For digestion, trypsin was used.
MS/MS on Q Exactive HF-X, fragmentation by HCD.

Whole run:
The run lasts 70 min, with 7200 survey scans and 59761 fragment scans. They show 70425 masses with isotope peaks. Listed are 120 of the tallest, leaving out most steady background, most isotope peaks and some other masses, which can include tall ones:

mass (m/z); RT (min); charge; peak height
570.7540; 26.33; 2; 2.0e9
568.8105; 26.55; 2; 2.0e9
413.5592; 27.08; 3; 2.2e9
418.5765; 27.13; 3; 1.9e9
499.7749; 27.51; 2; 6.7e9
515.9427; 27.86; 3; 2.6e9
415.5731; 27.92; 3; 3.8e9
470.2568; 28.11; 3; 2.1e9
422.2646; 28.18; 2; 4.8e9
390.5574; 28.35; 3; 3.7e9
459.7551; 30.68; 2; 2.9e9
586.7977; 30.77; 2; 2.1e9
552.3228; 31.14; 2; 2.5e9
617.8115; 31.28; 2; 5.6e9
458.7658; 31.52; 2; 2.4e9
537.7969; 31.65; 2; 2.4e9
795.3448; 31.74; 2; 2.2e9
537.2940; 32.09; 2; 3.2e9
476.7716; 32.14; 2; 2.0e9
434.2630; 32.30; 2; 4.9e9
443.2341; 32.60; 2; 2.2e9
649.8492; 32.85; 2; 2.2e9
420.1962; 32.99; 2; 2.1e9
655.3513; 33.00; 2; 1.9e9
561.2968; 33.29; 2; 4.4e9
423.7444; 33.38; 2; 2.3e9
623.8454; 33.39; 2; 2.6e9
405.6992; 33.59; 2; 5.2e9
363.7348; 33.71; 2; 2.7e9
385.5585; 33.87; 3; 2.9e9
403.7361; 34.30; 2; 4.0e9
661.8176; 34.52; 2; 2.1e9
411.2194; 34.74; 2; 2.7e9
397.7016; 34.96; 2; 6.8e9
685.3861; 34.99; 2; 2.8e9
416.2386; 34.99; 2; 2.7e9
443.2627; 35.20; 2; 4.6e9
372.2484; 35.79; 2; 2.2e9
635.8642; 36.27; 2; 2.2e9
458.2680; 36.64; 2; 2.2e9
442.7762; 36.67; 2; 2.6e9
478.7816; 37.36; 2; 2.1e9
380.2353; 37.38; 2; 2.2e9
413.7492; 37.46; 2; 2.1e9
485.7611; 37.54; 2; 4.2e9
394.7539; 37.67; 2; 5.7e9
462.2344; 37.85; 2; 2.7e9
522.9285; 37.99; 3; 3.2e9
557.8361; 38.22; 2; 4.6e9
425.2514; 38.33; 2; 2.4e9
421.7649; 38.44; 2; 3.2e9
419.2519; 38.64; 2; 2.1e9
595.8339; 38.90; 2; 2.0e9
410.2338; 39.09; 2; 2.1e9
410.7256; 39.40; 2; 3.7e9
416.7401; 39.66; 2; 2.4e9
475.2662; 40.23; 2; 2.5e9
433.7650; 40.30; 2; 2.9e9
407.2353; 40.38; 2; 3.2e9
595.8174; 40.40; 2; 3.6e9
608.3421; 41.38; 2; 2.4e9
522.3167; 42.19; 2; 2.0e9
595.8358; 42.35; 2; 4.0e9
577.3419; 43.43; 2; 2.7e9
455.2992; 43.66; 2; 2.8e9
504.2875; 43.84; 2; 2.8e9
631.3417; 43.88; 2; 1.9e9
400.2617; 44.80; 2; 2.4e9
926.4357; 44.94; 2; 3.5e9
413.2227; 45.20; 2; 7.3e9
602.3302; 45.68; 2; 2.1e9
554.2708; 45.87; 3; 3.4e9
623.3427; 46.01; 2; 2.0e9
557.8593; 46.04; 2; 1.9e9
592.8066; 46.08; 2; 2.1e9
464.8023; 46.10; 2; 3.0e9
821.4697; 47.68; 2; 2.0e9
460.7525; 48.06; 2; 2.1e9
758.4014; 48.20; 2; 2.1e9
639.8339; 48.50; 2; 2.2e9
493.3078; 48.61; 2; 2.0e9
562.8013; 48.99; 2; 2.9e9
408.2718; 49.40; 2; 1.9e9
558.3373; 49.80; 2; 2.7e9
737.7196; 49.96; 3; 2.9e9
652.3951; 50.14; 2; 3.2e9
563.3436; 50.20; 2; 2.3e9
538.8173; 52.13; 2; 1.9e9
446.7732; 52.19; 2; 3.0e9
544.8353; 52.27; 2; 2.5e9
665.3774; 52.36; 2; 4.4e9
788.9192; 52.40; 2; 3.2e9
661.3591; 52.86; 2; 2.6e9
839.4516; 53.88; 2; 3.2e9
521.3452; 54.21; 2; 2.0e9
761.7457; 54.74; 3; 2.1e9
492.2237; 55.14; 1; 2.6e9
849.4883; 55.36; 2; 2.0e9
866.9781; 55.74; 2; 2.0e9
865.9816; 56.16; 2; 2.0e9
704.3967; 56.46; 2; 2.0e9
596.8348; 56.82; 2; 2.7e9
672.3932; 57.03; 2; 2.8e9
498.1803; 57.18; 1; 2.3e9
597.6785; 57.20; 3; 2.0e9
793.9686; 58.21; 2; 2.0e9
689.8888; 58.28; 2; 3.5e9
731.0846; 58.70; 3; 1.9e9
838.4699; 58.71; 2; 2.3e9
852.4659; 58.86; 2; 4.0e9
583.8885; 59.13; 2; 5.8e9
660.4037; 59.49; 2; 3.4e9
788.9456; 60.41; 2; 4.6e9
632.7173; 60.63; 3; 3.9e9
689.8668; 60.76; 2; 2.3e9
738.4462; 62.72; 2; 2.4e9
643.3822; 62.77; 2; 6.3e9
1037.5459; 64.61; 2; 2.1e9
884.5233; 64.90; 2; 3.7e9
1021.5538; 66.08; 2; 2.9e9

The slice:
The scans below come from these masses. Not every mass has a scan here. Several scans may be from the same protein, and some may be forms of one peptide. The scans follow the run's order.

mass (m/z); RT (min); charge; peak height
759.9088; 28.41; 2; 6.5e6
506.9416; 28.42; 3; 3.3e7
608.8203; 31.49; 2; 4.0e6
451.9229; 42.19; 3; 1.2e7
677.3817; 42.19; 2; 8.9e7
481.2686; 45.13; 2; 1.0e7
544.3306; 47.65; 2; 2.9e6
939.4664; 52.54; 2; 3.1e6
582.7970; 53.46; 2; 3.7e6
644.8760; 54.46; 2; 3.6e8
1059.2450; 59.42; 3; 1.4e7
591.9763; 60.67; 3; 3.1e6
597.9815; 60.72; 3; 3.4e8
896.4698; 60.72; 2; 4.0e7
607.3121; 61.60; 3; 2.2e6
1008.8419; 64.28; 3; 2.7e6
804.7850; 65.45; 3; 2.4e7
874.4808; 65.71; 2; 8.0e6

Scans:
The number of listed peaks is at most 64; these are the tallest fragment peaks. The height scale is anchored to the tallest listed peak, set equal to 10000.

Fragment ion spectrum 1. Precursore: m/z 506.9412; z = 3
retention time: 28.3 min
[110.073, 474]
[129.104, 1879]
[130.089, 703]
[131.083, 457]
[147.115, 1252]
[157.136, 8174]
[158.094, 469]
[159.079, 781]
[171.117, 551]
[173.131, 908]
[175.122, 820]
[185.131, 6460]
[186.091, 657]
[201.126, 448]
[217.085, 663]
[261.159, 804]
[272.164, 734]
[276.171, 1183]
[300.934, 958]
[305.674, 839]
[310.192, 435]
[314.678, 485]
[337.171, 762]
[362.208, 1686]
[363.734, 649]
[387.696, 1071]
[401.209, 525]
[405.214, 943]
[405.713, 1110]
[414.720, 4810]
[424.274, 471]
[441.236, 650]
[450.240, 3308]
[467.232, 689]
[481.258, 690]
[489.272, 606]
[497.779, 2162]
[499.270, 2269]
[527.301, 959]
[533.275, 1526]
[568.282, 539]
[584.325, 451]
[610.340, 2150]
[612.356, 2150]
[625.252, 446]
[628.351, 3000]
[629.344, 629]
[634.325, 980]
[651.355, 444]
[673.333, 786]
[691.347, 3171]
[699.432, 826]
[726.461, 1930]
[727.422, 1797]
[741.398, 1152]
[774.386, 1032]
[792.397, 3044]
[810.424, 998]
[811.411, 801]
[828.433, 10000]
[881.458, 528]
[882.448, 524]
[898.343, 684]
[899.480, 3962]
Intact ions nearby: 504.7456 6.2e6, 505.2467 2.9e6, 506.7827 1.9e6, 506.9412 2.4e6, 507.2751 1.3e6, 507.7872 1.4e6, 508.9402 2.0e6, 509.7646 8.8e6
Assignment: QREITVTGTQETR
Confidence: 0.99
Source protein: DNA-directed RNA polymerase subunit beta' (rpoC, P77839)
Annotated peaks: 175.122 (y1 +R); 276.171 (y2 +T); 405.214 (y3 +E); 533.275 (y4 +Q); 634.325 (y5 +T); 691.347 (y6 +G); 792.397 (y7 +T); 527.301 (b4); 628.351 (b5 +T); 314.678 (b5++); 727.422 (b6 +V); 158.094 (y1-NH3); 673.333 (y6-H2O); 337.171 (y6-H2O++); 774.386 (y7-H2O); 387.696 (y7-H2O++); 610.340 (b5-H2O); 305.674 (b5-H2O++)

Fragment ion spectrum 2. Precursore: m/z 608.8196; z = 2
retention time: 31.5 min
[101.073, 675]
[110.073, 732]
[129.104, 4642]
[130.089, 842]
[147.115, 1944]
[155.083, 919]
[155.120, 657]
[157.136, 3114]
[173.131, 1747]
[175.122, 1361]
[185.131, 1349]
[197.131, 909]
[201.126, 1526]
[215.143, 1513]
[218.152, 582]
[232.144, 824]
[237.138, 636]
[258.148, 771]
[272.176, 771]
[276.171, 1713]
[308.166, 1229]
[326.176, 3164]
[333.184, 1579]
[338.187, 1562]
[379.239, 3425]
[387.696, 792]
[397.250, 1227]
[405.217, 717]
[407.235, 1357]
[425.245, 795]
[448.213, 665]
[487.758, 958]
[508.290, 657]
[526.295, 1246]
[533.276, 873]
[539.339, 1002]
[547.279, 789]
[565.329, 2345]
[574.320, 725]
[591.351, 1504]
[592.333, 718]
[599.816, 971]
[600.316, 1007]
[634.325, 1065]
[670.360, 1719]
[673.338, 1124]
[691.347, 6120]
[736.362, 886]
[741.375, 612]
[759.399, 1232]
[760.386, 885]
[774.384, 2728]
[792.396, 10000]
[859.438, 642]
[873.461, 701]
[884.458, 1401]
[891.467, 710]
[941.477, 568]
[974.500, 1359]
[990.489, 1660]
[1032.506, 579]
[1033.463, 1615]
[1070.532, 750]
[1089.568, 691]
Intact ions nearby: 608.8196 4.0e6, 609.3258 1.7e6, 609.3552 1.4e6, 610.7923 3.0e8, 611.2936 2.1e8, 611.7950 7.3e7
Against scan 1, the neutral mass is about 302.18 Da lighter. The peaks in common include that scan's y1, y2, y3, y4, y5, y6 and y7. Shifted by that mass: that scan's b5 to 326.176 (b3 here), b6 to 425.245 (b4 here).
Assignment: EIT[-18.0106]VTGTQETR
Confidence: 0.85
Source protein: DNA-directed RNA polymerase subunit beta' (rpoC, P77839)
Annotated peaks: 175.122 (y1 +R); 276.171 (y2 +T); 405.217 (y3 +E); 533.276 (y4 +Q); 634.325 (y5 +T); 691.347 (y6 +G); 792.396 (y7 +T); 891.467 (y8 +V); 974.500 (y9 +T[-18.0106]); 487.758 (y9++); 326.176 (b3 +EIT[-18.0106]); 425.245 (b4 +V); 526.295 (b5 +T); 941.477 (b9); 673.338 (y6-H2O); 774.384 (y7-H2O); 387.696 (y7-H2O++); 873.461 (y8-H2O); 308.166 (b3-H2O); 407.235 (b4-H2O); 508.290 (b5-H2O); 215.143 (a2); 397.250 (a4); 599.816 (p-H2O++); 173.131 (internal-VT-CO); 197.131 (internal-IT[-18.0106]); 201.126 (internal-VT); 258.148 (internal-VTG); 101.073 (imm Q); 600.316 (p-H2O++ iso1)

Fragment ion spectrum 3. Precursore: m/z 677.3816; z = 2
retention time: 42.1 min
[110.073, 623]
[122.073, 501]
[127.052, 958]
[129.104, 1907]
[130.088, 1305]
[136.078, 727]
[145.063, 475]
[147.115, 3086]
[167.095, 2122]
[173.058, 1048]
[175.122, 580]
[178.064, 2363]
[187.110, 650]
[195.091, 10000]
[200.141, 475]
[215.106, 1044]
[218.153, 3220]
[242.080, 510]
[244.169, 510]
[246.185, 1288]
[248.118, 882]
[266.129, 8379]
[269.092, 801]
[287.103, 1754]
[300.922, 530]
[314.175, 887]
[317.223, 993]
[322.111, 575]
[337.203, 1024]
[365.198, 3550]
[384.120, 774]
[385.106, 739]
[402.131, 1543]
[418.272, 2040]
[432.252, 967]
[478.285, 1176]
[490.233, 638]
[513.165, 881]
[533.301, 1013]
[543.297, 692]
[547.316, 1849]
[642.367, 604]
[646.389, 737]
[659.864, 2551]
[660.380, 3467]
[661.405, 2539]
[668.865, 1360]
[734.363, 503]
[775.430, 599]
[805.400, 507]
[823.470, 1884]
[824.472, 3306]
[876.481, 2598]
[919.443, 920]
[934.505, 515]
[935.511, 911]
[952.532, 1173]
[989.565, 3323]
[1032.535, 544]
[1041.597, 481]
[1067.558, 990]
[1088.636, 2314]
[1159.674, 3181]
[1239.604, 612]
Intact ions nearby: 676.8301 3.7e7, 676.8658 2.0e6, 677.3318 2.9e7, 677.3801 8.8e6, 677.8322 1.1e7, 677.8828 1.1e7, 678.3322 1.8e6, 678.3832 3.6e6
Assignment: GHAVITELTGEVK
Confidence: 0.99
Source protein: DNA-directed RNA polymerase subunit beta' (rpoC, P77839)
Annotated peaks: 147.115 (y1 +K); 246.185 (y2 +V); 432.252 (y4 +GE); 533.301 (y5 +T); 646.389 (y6 +L); 775.430 (y7 +E); 876.481 (y8 +T); 989.565 (y9 +I); 1088.636 (y10 +V); 1159.674 (y11 +A); 195.091 (b2 +GH); 266.129 (b3 +A); 365.198 (b4 +V); 478.285 (b5 +I); 129.104 (y1-H2O); 130.088 (y1-NH3); 248.118 (b3-H2O); 167.095 (a2); 337.203 (a4); 668.865 (p-NH3++); 110.073 (imm H)
Apparently also in the isolation window: SSM[+15.9949]INAMLGEER [z=2] - 175.122 (y1); 322.111 (b3); 490.233 (y4); 734.363 (y6); 805.400 (y7); 919.443 (y8); 1032.535 (y9)

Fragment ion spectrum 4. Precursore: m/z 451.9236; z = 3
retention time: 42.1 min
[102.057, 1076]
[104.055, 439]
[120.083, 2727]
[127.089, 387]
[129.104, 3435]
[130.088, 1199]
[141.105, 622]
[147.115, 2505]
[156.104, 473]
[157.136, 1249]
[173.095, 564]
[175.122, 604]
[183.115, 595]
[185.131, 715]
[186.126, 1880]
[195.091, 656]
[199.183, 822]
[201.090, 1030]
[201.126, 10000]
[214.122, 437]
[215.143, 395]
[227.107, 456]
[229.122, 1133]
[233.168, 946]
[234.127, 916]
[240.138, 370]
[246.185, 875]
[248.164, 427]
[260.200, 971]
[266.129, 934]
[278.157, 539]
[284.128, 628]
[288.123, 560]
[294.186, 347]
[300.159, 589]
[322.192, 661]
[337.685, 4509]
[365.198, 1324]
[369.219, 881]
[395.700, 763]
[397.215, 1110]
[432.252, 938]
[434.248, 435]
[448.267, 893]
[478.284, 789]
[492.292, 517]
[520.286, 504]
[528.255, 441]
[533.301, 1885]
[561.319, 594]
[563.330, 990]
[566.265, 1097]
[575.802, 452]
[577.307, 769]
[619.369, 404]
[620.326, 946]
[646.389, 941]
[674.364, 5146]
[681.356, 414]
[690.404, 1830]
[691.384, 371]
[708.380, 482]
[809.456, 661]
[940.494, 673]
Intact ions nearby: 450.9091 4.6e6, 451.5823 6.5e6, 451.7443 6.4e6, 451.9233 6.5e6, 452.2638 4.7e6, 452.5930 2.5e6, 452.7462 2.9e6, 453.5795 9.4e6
Same neutral mass as scan 3, in a different charge state and at about the same time. The peaks in common include scan 3's b3, b4, b5, y1, y2, y4, y5 and y6.
Assignment: GHAVITELTGEVK
Confidence: 0.99
Source protein: DNA-directed RNA polymerase subunit beta' (rpoC, P77839)
Annotated peaks: 147.115 (y1 +K); 246.185 (y2 +V); 432.252 (y4 +GE); 533.301 (y5 +T); 646.389 (y6 +L); 195.091 (b2 +GH); 266.129 (b3 +A); 365.198 (b4 +V); 478.284 (b5 +I); 708.380 (b7 +TE); 129.104 (y1-H2O); 130.088 (y1-NH3); 561.319 (b6-H2O); 102.057 (imm E)

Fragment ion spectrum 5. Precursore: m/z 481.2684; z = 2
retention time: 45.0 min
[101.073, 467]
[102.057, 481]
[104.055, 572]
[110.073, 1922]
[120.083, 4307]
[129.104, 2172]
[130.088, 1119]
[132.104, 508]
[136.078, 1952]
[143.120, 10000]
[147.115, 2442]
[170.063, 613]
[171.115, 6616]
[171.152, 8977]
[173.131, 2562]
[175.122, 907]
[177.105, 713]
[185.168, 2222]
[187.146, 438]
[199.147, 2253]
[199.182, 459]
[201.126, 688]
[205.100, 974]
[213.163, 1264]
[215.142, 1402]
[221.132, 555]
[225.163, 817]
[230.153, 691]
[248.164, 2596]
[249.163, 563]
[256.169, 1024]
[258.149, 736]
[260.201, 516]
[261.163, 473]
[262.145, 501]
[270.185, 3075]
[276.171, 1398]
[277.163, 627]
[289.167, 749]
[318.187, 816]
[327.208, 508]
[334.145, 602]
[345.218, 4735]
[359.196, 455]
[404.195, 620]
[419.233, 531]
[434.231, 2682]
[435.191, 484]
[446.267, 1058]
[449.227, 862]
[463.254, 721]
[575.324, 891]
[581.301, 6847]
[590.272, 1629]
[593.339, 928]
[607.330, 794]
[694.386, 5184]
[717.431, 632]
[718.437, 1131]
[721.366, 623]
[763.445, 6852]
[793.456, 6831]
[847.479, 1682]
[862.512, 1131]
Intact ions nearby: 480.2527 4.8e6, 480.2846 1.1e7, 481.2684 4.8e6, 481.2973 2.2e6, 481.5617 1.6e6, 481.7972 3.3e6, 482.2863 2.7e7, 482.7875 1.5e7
Assignment: not identified

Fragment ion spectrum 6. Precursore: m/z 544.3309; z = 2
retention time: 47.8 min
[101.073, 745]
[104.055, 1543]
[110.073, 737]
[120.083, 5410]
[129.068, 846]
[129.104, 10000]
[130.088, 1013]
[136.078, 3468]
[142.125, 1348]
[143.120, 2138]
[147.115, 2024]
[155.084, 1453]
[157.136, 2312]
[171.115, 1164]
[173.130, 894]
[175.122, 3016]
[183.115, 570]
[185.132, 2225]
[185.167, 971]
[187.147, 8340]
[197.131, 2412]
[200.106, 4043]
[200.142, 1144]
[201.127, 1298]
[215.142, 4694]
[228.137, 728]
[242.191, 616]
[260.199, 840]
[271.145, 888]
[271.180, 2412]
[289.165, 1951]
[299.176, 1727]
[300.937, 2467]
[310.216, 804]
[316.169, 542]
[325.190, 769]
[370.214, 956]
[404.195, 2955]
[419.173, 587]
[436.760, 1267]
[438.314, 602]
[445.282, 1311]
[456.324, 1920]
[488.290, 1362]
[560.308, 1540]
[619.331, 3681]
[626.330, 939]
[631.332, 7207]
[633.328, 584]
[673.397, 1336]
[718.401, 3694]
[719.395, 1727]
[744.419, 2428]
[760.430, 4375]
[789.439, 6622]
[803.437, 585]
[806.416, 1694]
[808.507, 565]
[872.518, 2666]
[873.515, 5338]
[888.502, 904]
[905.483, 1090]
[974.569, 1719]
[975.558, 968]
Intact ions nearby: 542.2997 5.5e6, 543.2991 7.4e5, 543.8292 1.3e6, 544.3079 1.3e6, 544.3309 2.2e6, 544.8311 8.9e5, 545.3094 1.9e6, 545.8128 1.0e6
Assignment: ITLSIDGQIK
Confidence: 0.99
Source protein: Phospholipid kinase (CNY62_08105, A0A1D2LW55)
Annotated peaks: 147.115 (y1 +K); 260.199 (y2 +I); 445.282 (y4 +GQ); 560.308 (y5 +D); 673.397 (y6 +I); 760.430 (y7 +S); 873.515 (y8 +L); 974.569 (y9 +T); 215.142 (b2 +IT); 129.104 (y1-H2O); 130.088 (y1-NH3); 242.191 (y2-H2O); 197.131 (b2-H2O); 310.216 (b3-H2O); 187.147 (a2); 299.176 (internal-GQI); 101.073 (imm Q)
Apparently also in the isolation window: TIKLPLMDR [z=2] - 175.122 (y1); 456.324 (b4); 631.332 (y5); 744.419 (y6); 872.518 (y7)

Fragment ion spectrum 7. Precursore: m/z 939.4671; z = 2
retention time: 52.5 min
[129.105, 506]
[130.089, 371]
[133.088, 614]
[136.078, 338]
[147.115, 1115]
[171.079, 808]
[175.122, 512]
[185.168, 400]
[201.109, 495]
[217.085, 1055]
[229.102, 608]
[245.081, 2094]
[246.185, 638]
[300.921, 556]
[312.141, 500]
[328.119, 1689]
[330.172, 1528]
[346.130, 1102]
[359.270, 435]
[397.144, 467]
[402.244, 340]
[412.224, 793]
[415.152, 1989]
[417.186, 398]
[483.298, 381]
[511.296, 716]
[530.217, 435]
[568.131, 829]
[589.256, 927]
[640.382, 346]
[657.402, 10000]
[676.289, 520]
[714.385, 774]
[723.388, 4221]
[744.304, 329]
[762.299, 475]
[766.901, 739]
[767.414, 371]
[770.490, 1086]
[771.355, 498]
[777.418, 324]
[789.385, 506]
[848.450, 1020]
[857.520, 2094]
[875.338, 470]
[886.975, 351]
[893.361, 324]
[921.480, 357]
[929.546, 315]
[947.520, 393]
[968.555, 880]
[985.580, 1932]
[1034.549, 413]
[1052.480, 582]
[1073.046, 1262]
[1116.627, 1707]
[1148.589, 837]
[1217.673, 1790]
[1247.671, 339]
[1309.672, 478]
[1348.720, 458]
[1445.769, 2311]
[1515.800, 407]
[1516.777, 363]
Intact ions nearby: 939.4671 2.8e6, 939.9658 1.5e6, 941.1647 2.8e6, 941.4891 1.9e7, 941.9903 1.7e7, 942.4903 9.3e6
Assignment: DETSPMTMQSIPSNLVK
Confidence: 0.99
Source protein: Nitric oxide synthase oxygenase (CNY62_08175, A0A1D2KTT3)
Annotated peaks: 147.115 (y1 +K); 246.185 (y2 +V); 359.270 (y3 +L); 657.402 (y6 +PSN); 770.490 (y7 +I); 857.520 (y8 +S); 985.580 (y9 +Q); 1116.627 (y10 +M); 1217.673 (y11 +T); 1348.720 (y12 +M); 1445.769 (y13 +P); 723.388 (y13++); 766.901 (y14++ +S); 245.081 (b2 +DE); 346.130 (b3 +T); 530.217 (b5 +SP); 129.105 (y1-H2O); 130.089 (y1-NH3); 640.382 (y6-NH3); 968.555 (y9-NH3); 714.385 (y13-H2O++); 328.119 (b3-H2O); 415.152 (b4-H2O); 744.304 (b7-H2O); 875.338 (b8-H2O); 217.085 (a2); 201.109 (internal-PM-CO); 229.102 (internal-PM); 412.224 (internal-IPSN); 417.186 (internal-TSPM); 511.296 (internal-PSNLV); 589.256 (internal-PMTMQ); 676.289 (internal-PMTMQS)

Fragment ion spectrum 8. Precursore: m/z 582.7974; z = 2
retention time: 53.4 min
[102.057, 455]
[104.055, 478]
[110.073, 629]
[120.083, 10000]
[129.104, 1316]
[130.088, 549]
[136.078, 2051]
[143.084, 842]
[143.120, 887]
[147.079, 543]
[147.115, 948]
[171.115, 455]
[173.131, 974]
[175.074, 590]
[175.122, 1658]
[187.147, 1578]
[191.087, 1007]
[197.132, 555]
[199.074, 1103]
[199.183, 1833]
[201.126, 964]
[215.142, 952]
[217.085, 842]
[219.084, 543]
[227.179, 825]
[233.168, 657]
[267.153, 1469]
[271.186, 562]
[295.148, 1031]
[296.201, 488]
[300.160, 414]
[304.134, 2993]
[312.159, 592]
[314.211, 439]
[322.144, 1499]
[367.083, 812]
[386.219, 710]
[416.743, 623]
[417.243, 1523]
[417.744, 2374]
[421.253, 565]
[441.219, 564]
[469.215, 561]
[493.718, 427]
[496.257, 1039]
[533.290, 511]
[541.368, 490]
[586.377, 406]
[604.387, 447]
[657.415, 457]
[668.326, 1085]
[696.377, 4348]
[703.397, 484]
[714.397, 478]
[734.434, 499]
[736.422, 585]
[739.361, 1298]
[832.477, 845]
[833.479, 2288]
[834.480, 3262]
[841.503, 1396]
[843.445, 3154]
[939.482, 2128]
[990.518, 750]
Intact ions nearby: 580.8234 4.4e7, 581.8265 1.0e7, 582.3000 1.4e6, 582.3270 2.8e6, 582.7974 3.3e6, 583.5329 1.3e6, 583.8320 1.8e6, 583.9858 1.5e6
Assignment: SSFFISSFSR
Confidence: 0.99
Source protein: Endonuclease GajA/Old nuclease/RecF-like AAA domain-containing protein (CNY62_01350, A0A1D2LT89)
Annotated peaks: 175.122 (y1 +R); 496.257 (y4 +SFS); 696.377 (y6 +IS); 843.445 (y7 +F); 990.518 (y8 +F); 175.074 (b2 +SS); 322.144 (b3 +F); 469.215 (b4 +F); 304.134 (b3-H2O); 147.079 (a2); 441.219 (a4); 120.083 (imm F)

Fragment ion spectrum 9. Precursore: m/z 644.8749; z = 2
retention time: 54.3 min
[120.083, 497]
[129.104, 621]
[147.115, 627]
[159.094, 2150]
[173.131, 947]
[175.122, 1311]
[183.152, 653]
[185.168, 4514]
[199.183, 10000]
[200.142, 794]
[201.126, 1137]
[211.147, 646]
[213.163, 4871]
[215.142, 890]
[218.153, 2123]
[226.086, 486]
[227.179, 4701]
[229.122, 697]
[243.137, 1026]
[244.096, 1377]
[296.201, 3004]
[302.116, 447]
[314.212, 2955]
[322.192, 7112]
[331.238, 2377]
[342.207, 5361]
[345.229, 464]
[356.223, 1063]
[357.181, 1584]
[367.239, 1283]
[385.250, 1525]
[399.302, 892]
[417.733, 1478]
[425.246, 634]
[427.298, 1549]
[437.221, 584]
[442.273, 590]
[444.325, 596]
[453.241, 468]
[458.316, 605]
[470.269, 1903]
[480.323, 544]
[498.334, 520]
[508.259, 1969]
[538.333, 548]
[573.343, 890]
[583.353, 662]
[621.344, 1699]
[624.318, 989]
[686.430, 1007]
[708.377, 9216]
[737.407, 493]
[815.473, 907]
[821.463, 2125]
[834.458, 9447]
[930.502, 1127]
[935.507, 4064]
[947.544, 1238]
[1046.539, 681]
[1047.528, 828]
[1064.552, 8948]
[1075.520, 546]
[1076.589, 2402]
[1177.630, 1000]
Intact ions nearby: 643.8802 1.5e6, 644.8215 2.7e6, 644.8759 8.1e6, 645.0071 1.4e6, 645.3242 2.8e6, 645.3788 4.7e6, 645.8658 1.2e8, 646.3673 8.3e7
Assignment: IVELPITSNFR
Confidence: 0.99
Source protein: DNA-directed RNA polymerase subunit beta' (rpoC, P77839)
Annotated peaks: 175.122 (y1 +R); 322.192 (y2 +F); 624.318 (y5 +TSN); 737.407 (y6 +I); 834.458 (y7 +P); 417.733 (y7++); 947.544 (y8 +L); 1076.589 (y9 +E); 213.163 (b2 +IV); 342.207 (b3 +E); 185.168 (a2); 314.212 (a3); 120.083 (imm F)
Apparently also in the isolation window: IIENISIADFR [z=2] - 227.179 (b2); 356.223 (b3); 437.221 (y3); 470.269 (b4); 508.259 (y4); 583.353 (b5); 621.344 (y5); 708.377 (y6); 821.463 (y7); 935.507 (y8); 1064.552 (y9); 1177.630 (y10)

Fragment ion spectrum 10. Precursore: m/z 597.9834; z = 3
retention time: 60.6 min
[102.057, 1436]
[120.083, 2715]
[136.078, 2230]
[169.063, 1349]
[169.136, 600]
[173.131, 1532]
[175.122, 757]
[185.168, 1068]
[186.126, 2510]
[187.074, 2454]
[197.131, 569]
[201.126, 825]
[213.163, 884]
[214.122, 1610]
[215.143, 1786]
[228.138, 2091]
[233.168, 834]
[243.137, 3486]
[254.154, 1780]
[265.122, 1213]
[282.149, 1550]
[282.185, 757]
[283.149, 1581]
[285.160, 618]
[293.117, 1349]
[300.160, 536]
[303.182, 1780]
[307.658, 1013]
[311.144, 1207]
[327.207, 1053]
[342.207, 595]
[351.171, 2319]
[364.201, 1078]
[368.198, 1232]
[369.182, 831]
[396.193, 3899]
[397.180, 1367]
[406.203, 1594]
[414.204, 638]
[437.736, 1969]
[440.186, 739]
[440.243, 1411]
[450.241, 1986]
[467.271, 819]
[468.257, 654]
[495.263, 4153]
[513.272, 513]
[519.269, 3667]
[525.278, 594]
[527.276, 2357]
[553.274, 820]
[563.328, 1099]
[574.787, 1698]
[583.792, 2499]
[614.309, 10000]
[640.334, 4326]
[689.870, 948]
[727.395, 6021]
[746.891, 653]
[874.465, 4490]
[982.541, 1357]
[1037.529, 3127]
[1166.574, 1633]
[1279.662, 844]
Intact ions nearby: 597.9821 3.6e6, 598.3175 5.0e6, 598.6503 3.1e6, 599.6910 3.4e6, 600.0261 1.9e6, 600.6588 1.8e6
Assignment: EGLNVLEYFISSHGAR
Confidence: 0.99
Source protein: DNA-directed RNA polymerase subunit beta' (rpoC, P77839)
Annotated peaks: 175.122 (y1 +R); 303.182 (y3 +GA); 440.243 (y4 +H); 527.276 (y5 +S); 614.309 (y6 +S); 307.658 (y6++); 727.395 (y7 +I); 364.201 (y7++); 874.465 (y8 +F); 437.736 (y8++); 1037.529 (y9 +Y); 519.269 (y9++); 1166.574 (y10 +E); 583.792 (y10++); 1279.662 (y11 +L); 640.334 (y11++); 689.870 (y12++ +V); 746.891 (y13++ +N); 187.074 (b2 +EG); 300.160 (b3 +L); 414.204 (b4 +N); 513.272 (b5 +V); 574.787 (y10-H2O++); 169.063 (b2-H2O); 282.149 (b3-H2O); 396.193 (b4-H2O); 397.180 (b4-NH3); 495.263 (b5-H2O); 102.057 (a1); 173.131 (internal-IS-CO); 185.168 (internal-VL-CO); 186.126 (internal-NV-CO); 201.126 (internal-IS); 213.163 (internal-VL); 214.122 (internal-NV); 215.143 (internal-LE-CO); 228.138 (internal-LN); 243.137 (internal-LE); 265.122 (internal-EY-CO); 283.149 (internal-YF-CO); 285.160 (internal-GLN); 293.117 (internal-EY); 311.144 (internal-YF); 327.207 (internal-LNV); 342.207 (internal-VLE); 406.203 (internal-LEY); 440.186 (internal-EYF); 553.274 (internal-LEYF); 120.083 (imm F); 136.078 (imm Y)

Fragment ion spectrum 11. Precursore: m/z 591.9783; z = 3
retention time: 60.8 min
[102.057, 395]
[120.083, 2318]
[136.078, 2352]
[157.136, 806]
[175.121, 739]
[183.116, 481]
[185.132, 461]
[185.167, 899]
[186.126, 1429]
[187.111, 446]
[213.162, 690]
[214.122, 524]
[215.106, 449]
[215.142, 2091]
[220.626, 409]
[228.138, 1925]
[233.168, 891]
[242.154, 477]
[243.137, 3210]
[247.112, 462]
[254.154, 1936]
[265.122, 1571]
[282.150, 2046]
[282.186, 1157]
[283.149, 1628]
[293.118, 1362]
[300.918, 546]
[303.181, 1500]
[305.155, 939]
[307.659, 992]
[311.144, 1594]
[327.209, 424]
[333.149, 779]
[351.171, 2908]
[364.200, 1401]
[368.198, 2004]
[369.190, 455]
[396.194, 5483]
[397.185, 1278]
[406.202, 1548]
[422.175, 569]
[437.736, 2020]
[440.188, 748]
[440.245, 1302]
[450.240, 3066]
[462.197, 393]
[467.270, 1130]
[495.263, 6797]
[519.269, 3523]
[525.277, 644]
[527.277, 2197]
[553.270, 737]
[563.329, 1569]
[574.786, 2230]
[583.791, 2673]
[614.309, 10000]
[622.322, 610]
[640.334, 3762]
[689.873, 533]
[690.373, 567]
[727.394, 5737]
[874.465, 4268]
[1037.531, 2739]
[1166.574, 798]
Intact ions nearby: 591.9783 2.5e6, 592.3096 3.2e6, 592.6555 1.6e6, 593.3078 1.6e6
Relative to scan 10, the neutral mass is about 18.02 Da lighter. The peaks in common include that scan's y8, y8++, y9, y9++, y10, y10++, y11++ and y12++. Moved by the same mass: scan 10's b3 to 282.150, b4 to 396.194, b5 to 495.263.
Assignment: E[-18.0106]GLNVLEYFISSHGAR
Confidence: 0.85
Source protein: DNA-directed RNA polymerase subunit beta' (rpoC, P77839)
Annotated peaks: 175.121 (y1 +R); 303.181 (y3 +GA); 440.245 (y4 +H); 220.626 (y4++); 527.277 (y5 +S); 614.309 (y6 +S); 307.659 (y6++); 727.394 (y7 +I); 364.200 (y7++); 874.465 (y8 +F); 437.736 (y8++); 1037.531 (y9 +Y); 519.269 (y9++); 1166.574 (y10 +E); 583.791 (y10++); 640.334 (y11++ +L); 689.873 (y12++ +V); 282.150 (b3 +E[-18.0106]GL); 396.194 (b4 +N); 495.263 (b5 +V); 574.786 (y10-H2O++); 254.154 (a3); 368.198 (a4); 467.270 (a5); 185.167 (internal-VL-CO); 186.126 (internal-NV-CO); 213.162 (internal-VL); 214.122 (internal-NV); 215.142 (internal-LE-CO); 228.138 (internal-LN); 243.137 (internal-LE); 265.122 (internal-EY-CO); 283.149 (internal-YF-CO); 293.118 (internal-EY); 311.144 (internal-YF); 327.209 (internal-LNV); 406.202 (internal-LEY); 422.175 (internal-EYF-H2O); 440.188 (internal-EYF); 553.270 (internal-LEYF); 102.057 (imm E); 120.083 (imm F); 136.078 (imm Y); 690.373 (y12++ iso1)

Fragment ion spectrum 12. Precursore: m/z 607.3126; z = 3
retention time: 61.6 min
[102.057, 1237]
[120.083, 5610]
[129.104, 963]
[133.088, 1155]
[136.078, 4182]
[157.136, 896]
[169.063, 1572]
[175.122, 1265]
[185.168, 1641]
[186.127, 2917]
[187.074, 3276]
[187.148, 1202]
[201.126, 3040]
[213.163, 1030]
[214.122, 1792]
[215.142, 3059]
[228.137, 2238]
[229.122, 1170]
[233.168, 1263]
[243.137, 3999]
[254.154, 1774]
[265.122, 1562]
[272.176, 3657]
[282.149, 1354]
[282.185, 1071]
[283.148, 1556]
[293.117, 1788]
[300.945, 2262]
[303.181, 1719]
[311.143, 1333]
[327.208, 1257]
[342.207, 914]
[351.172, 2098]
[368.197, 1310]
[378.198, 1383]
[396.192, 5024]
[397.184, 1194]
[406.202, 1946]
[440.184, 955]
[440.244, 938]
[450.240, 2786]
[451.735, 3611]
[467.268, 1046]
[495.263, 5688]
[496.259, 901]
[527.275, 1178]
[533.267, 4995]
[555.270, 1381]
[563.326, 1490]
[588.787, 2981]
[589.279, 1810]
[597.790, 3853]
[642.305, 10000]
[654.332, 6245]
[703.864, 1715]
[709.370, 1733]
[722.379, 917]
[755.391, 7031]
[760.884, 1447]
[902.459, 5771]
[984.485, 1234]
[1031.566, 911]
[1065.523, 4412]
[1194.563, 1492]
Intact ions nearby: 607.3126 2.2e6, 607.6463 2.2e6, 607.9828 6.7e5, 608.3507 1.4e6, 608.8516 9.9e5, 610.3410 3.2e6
Against scan 10, this peptide measures about 27.99 Da heavier. Recurring here: scan 10's b2, y1, y3 and y4. Moved by the same mass, divided by the ion's charge: that scan's y5 to 555.270, y6 to 642.305, y7++ to 378.198, y8 to 902.459, y8++ to 451.735.
Assignment: EGLNVLEYFISS[+27.9949]HGAR
Confidence: 0.60
Competing matches: EGLNVLEYFIS[+27.9949]SHGAR, probability 0.30
Positional isomers that this scan does not fully resolve.
Source protein: DNA-directed RNA polymerase subunit beta' (rpoC, P77839)
Annotated peaks under the best match: 175.122 (y1 +R); 303.181 (y3 +GA); 440.244 (y4 +H); 555.270 (y5 +S[+27.9949]); 642.305 (y6 +S); 378.198 (y7++ +I); 902.459 (y8 +F); 451.735 (y8++); 533.267 (y9++ +Y); 1194.563 (y10 +E); 597.790 (y10++); 654.332 (y11++ +L); 703.864 (y12++ +V); 760.884 (y13++ +N); 187.074 (b2 +EG); 588.787 (y10-H2O++); 589.279 (y10-NH3++); 169.063 (b2-H2O); 282.149 (b3-H2O); 396.192 (b4-H2O); 397.184 (b4-NH3); 495.263 (b5-H2O); 102.057 (a1); 185.168 (internal-VL-CO); 186.127 (internal-NV-CO); 201.126 (internal-IS); 213.163 (internal-VL); 214.122 (internal-NV); 215.142 (internal-LE-CO); 228.137 (internal-LN); 243.137 (internal-LE); 265.122 (internal-EY-CO); 283.148 (internal-YF-CO); 293.117 (internal-EY); 311.143 (internal-YF); 327.208 (internal-LNV); 342.207 (internal-VLE); 406.202 (internal-LEY); 440.184 (internal-EYF); 120.083 (imm F); 136.078 (imm Y)

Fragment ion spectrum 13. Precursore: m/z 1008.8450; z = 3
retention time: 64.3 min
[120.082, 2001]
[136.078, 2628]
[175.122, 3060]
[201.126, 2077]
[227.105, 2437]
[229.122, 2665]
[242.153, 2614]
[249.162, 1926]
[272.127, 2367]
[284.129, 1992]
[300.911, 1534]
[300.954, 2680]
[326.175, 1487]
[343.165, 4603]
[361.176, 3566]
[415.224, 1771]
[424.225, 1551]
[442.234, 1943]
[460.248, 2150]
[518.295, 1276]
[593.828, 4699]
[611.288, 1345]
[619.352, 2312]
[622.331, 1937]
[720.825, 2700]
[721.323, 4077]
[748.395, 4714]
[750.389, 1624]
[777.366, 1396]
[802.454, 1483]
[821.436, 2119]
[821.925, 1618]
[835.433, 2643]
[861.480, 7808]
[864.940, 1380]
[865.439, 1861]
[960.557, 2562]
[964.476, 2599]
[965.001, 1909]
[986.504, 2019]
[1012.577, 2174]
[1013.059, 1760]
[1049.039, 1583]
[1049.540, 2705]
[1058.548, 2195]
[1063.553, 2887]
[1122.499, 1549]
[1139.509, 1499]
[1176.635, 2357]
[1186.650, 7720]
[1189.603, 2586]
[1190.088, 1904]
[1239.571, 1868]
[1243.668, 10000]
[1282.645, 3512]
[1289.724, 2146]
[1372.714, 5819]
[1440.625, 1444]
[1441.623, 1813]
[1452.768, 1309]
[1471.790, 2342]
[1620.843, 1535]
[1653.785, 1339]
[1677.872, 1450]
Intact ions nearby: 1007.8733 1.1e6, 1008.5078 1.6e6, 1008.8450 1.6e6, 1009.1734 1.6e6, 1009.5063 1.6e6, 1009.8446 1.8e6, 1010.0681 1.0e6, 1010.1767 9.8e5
Assignment: ETNDGSDHGLLVSDIVEGPEVIETLTER
Confidence: 0.90
Source protein: DNA-directed RNA polymerase subunit beta' (rpoC, P77839)
Annotated peaks: 175.122 (y1 +R); 518.295 (y4 +LTE); 619.352 (y5 +T); 748.395 (y6 +E); 861.480 (y7 +I); 960.557 (y8 +V); 1186.650 (y10 +PE); 593.828 (y10++); 1243.668 (y11 +G); 622.331 (y11++); 1372.714 (y12 +E); 1471.790 (y13 +V); 1139.509 (b11); 720.825 (b14++ +VSD); 777.366 (b15++ +I); 1122.499 (b11-NH3); 611.288 (b12-NH3++); 284.129 (internal-EGP); 326.175 (internal-PEV); 415.224 (internal-LVSD); 721.323 (b14++ iso1)

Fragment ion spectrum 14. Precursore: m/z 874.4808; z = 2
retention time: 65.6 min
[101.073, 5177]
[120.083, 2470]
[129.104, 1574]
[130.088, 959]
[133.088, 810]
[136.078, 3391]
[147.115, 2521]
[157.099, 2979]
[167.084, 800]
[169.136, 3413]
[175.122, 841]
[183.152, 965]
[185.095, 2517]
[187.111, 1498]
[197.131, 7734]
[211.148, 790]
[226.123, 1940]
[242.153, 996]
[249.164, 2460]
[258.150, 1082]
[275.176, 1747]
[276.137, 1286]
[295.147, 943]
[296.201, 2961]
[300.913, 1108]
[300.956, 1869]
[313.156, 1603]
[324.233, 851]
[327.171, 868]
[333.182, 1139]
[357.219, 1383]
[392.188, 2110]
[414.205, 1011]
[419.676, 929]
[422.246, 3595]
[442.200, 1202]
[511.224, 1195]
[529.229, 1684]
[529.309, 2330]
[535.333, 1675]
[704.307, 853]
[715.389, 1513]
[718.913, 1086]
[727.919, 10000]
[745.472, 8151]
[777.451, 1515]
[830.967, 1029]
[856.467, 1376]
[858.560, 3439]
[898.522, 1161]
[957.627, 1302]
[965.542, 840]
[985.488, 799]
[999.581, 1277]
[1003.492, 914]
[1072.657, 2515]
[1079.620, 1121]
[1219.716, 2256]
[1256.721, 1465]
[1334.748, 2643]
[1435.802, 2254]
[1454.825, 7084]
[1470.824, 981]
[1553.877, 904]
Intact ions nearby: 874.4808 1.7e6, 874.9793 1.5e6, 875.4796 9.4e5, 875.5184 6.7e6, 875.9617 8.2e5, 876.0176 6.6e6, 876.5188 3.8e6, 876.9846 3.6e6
Assignment: SPQTDFDVLPLLFQK
Confidence: 0.99
Source protein: Nitric oxide synthase oxygenase (CNY62_08175, A0A1D2KTT3)
Annotated peaks: 147.115 (y1 +K); 275.176 (y2 +Q); 422.246 (y3 +F); 535.333 (y4 +L); 745.472 (y6 +PL); 858.560 (y7 +L); 957.627 (y8 +V); 1072.657 (y9 +D); 1219.716 (y10 +F); 1334.748 (y11 +D); 1435.802 (y12 +T); 830.967 (y14++ +PQ); 185.095 (b2 +SP); 313.156 (b3 +Q); 414.205 (b4 +T); 529.229 (b5 +D); 1003.492 (b9); 129.104 (y1-H2O); 130.088 (y1-NH3); 258.150 (y2-NH3); 167.084 (b2-H2O); 295.147 (b3-H2O); 511.224 (b5-H2O); 985.488 (b9-H2O); 157.099 (a2); 324.233 (internal-LPL); 327.171 (internal-PQT); 442.200 (internal-PQTD); 101.073 (imm Q); 120.083 (imm F)

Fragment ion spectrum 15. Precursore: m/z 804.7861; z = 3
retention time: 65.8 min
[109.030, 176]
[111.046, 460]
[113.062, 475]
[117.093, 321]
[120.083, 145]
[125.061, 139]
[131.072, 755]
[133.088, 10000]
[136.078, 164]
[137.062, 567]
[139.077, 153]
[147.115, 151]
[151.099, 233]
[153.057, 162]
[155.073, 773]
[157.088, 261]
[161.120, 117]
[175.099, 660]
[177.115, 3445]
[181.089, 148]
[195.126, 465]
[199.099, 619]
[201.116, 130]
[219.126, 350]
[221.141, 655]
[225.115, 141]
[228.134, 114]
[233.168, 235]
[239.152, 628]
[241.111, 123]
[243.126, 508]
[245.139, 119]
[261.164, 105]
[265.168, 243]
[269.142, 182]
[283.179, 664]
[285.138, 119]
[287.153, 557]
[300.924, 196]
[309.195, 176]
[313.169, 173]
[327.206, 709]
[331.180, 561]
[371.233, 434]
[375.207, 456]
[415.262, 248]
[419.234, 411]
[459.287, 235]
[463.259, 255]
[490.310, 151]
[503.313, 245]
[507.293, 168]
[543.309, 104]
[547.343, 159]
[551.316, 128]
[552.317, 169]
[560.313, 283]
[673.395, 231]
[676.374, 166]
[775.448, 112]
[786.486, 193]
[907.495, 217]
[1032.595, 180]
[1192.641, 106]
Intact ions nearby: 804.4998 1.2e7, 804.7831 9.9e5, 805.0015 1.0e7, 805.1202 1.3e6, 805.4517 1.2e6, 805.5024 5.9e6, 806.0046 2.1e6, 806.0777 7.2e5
Assignment: ELLHVTDVITVENYLLGEVQK
Confidence: 0.90
Source protein: DNA-directed RNA polymerase subunit beta' (rpoC, P77839)
Annotated peaks: 147.115 (y1 +K); 560.313 (y5); 673.395 (y6 +L); 786.486 (y7 +L); 1192.641 (y10 +ENY); 907.495 (b8); 552.317 (b10-H2O++); 136.078 (imm Y)

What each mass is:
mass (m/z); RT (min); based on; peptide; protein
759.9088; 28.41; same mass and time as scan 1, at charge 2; QREITVTGTQETR; rpoC
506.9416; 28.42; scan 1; QREITVTGTQETR; rpoC
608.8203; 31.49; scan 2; EIT[-18.0106]VTGTQETR; rpoC
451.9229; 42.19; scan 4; GHAVITELTGEVK; rpoC
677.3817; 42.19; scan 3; GHAVITELTGEVK; rpoC
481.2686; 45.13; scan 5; unknown; -
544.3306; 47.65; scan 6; ITLSIDGQIK; Phospholipid kinase (A0A1D2LW55)
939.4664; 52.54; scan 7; DETSPMTMQSIPSNLVK; Nitric oxide synthase oxygenase (A0A1D2KTT3)
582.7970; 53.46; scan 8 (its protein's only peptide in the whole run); SSFFISSFSR; Endonuclease GajA/Old nuclease/RecF-like AAA domain-containing protein (A0A1D2LT89) (rests on one peptide)
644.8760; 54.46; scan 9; IVELPITSNFR; rpoC
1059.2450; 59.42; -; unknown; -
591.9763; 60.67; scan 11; E[-18.0106]GLNVLEYFISSHGAR; rpoC
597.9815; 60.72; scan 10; EGLNVLEYFISSHGAR; rpoC
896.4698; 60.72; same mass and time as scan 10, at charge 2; EGLNVLEYFISSHGAR; rpoC
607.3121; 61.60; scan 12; EGLNVLEYFISS[+27.9949]HGAR (site uncertain); rpoC
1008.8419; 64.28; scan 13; ETNDGSDHGLLVSDIVEGPEVIETLTER; rpoC
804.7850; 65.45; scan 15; ELLHVTDVITVENYLLGEVQK; rpoC
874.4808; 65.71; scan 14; SPQTDFDVLPLLFQK; Nitric oxide synthase oxygenase (A0A1D2KTT3)

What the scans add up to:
- Scans 1, 2, 3, 4, 9, 10, 11, 12, 13 and 15: 7 peptides of DNA-directed RNA polymerase subunit beta' (rpoC, P77839). These scans cover residues 758-784, 815-842, 967-979, 988-1000 and 1033-1053 of its 1053 residues.
- Scans 7 and 14: 2 peptides of Nitric oxide synthase oxygenase (CNY62_08175, A0A1D2KTT3). These scans cover residues 160-191 of its 370 residues.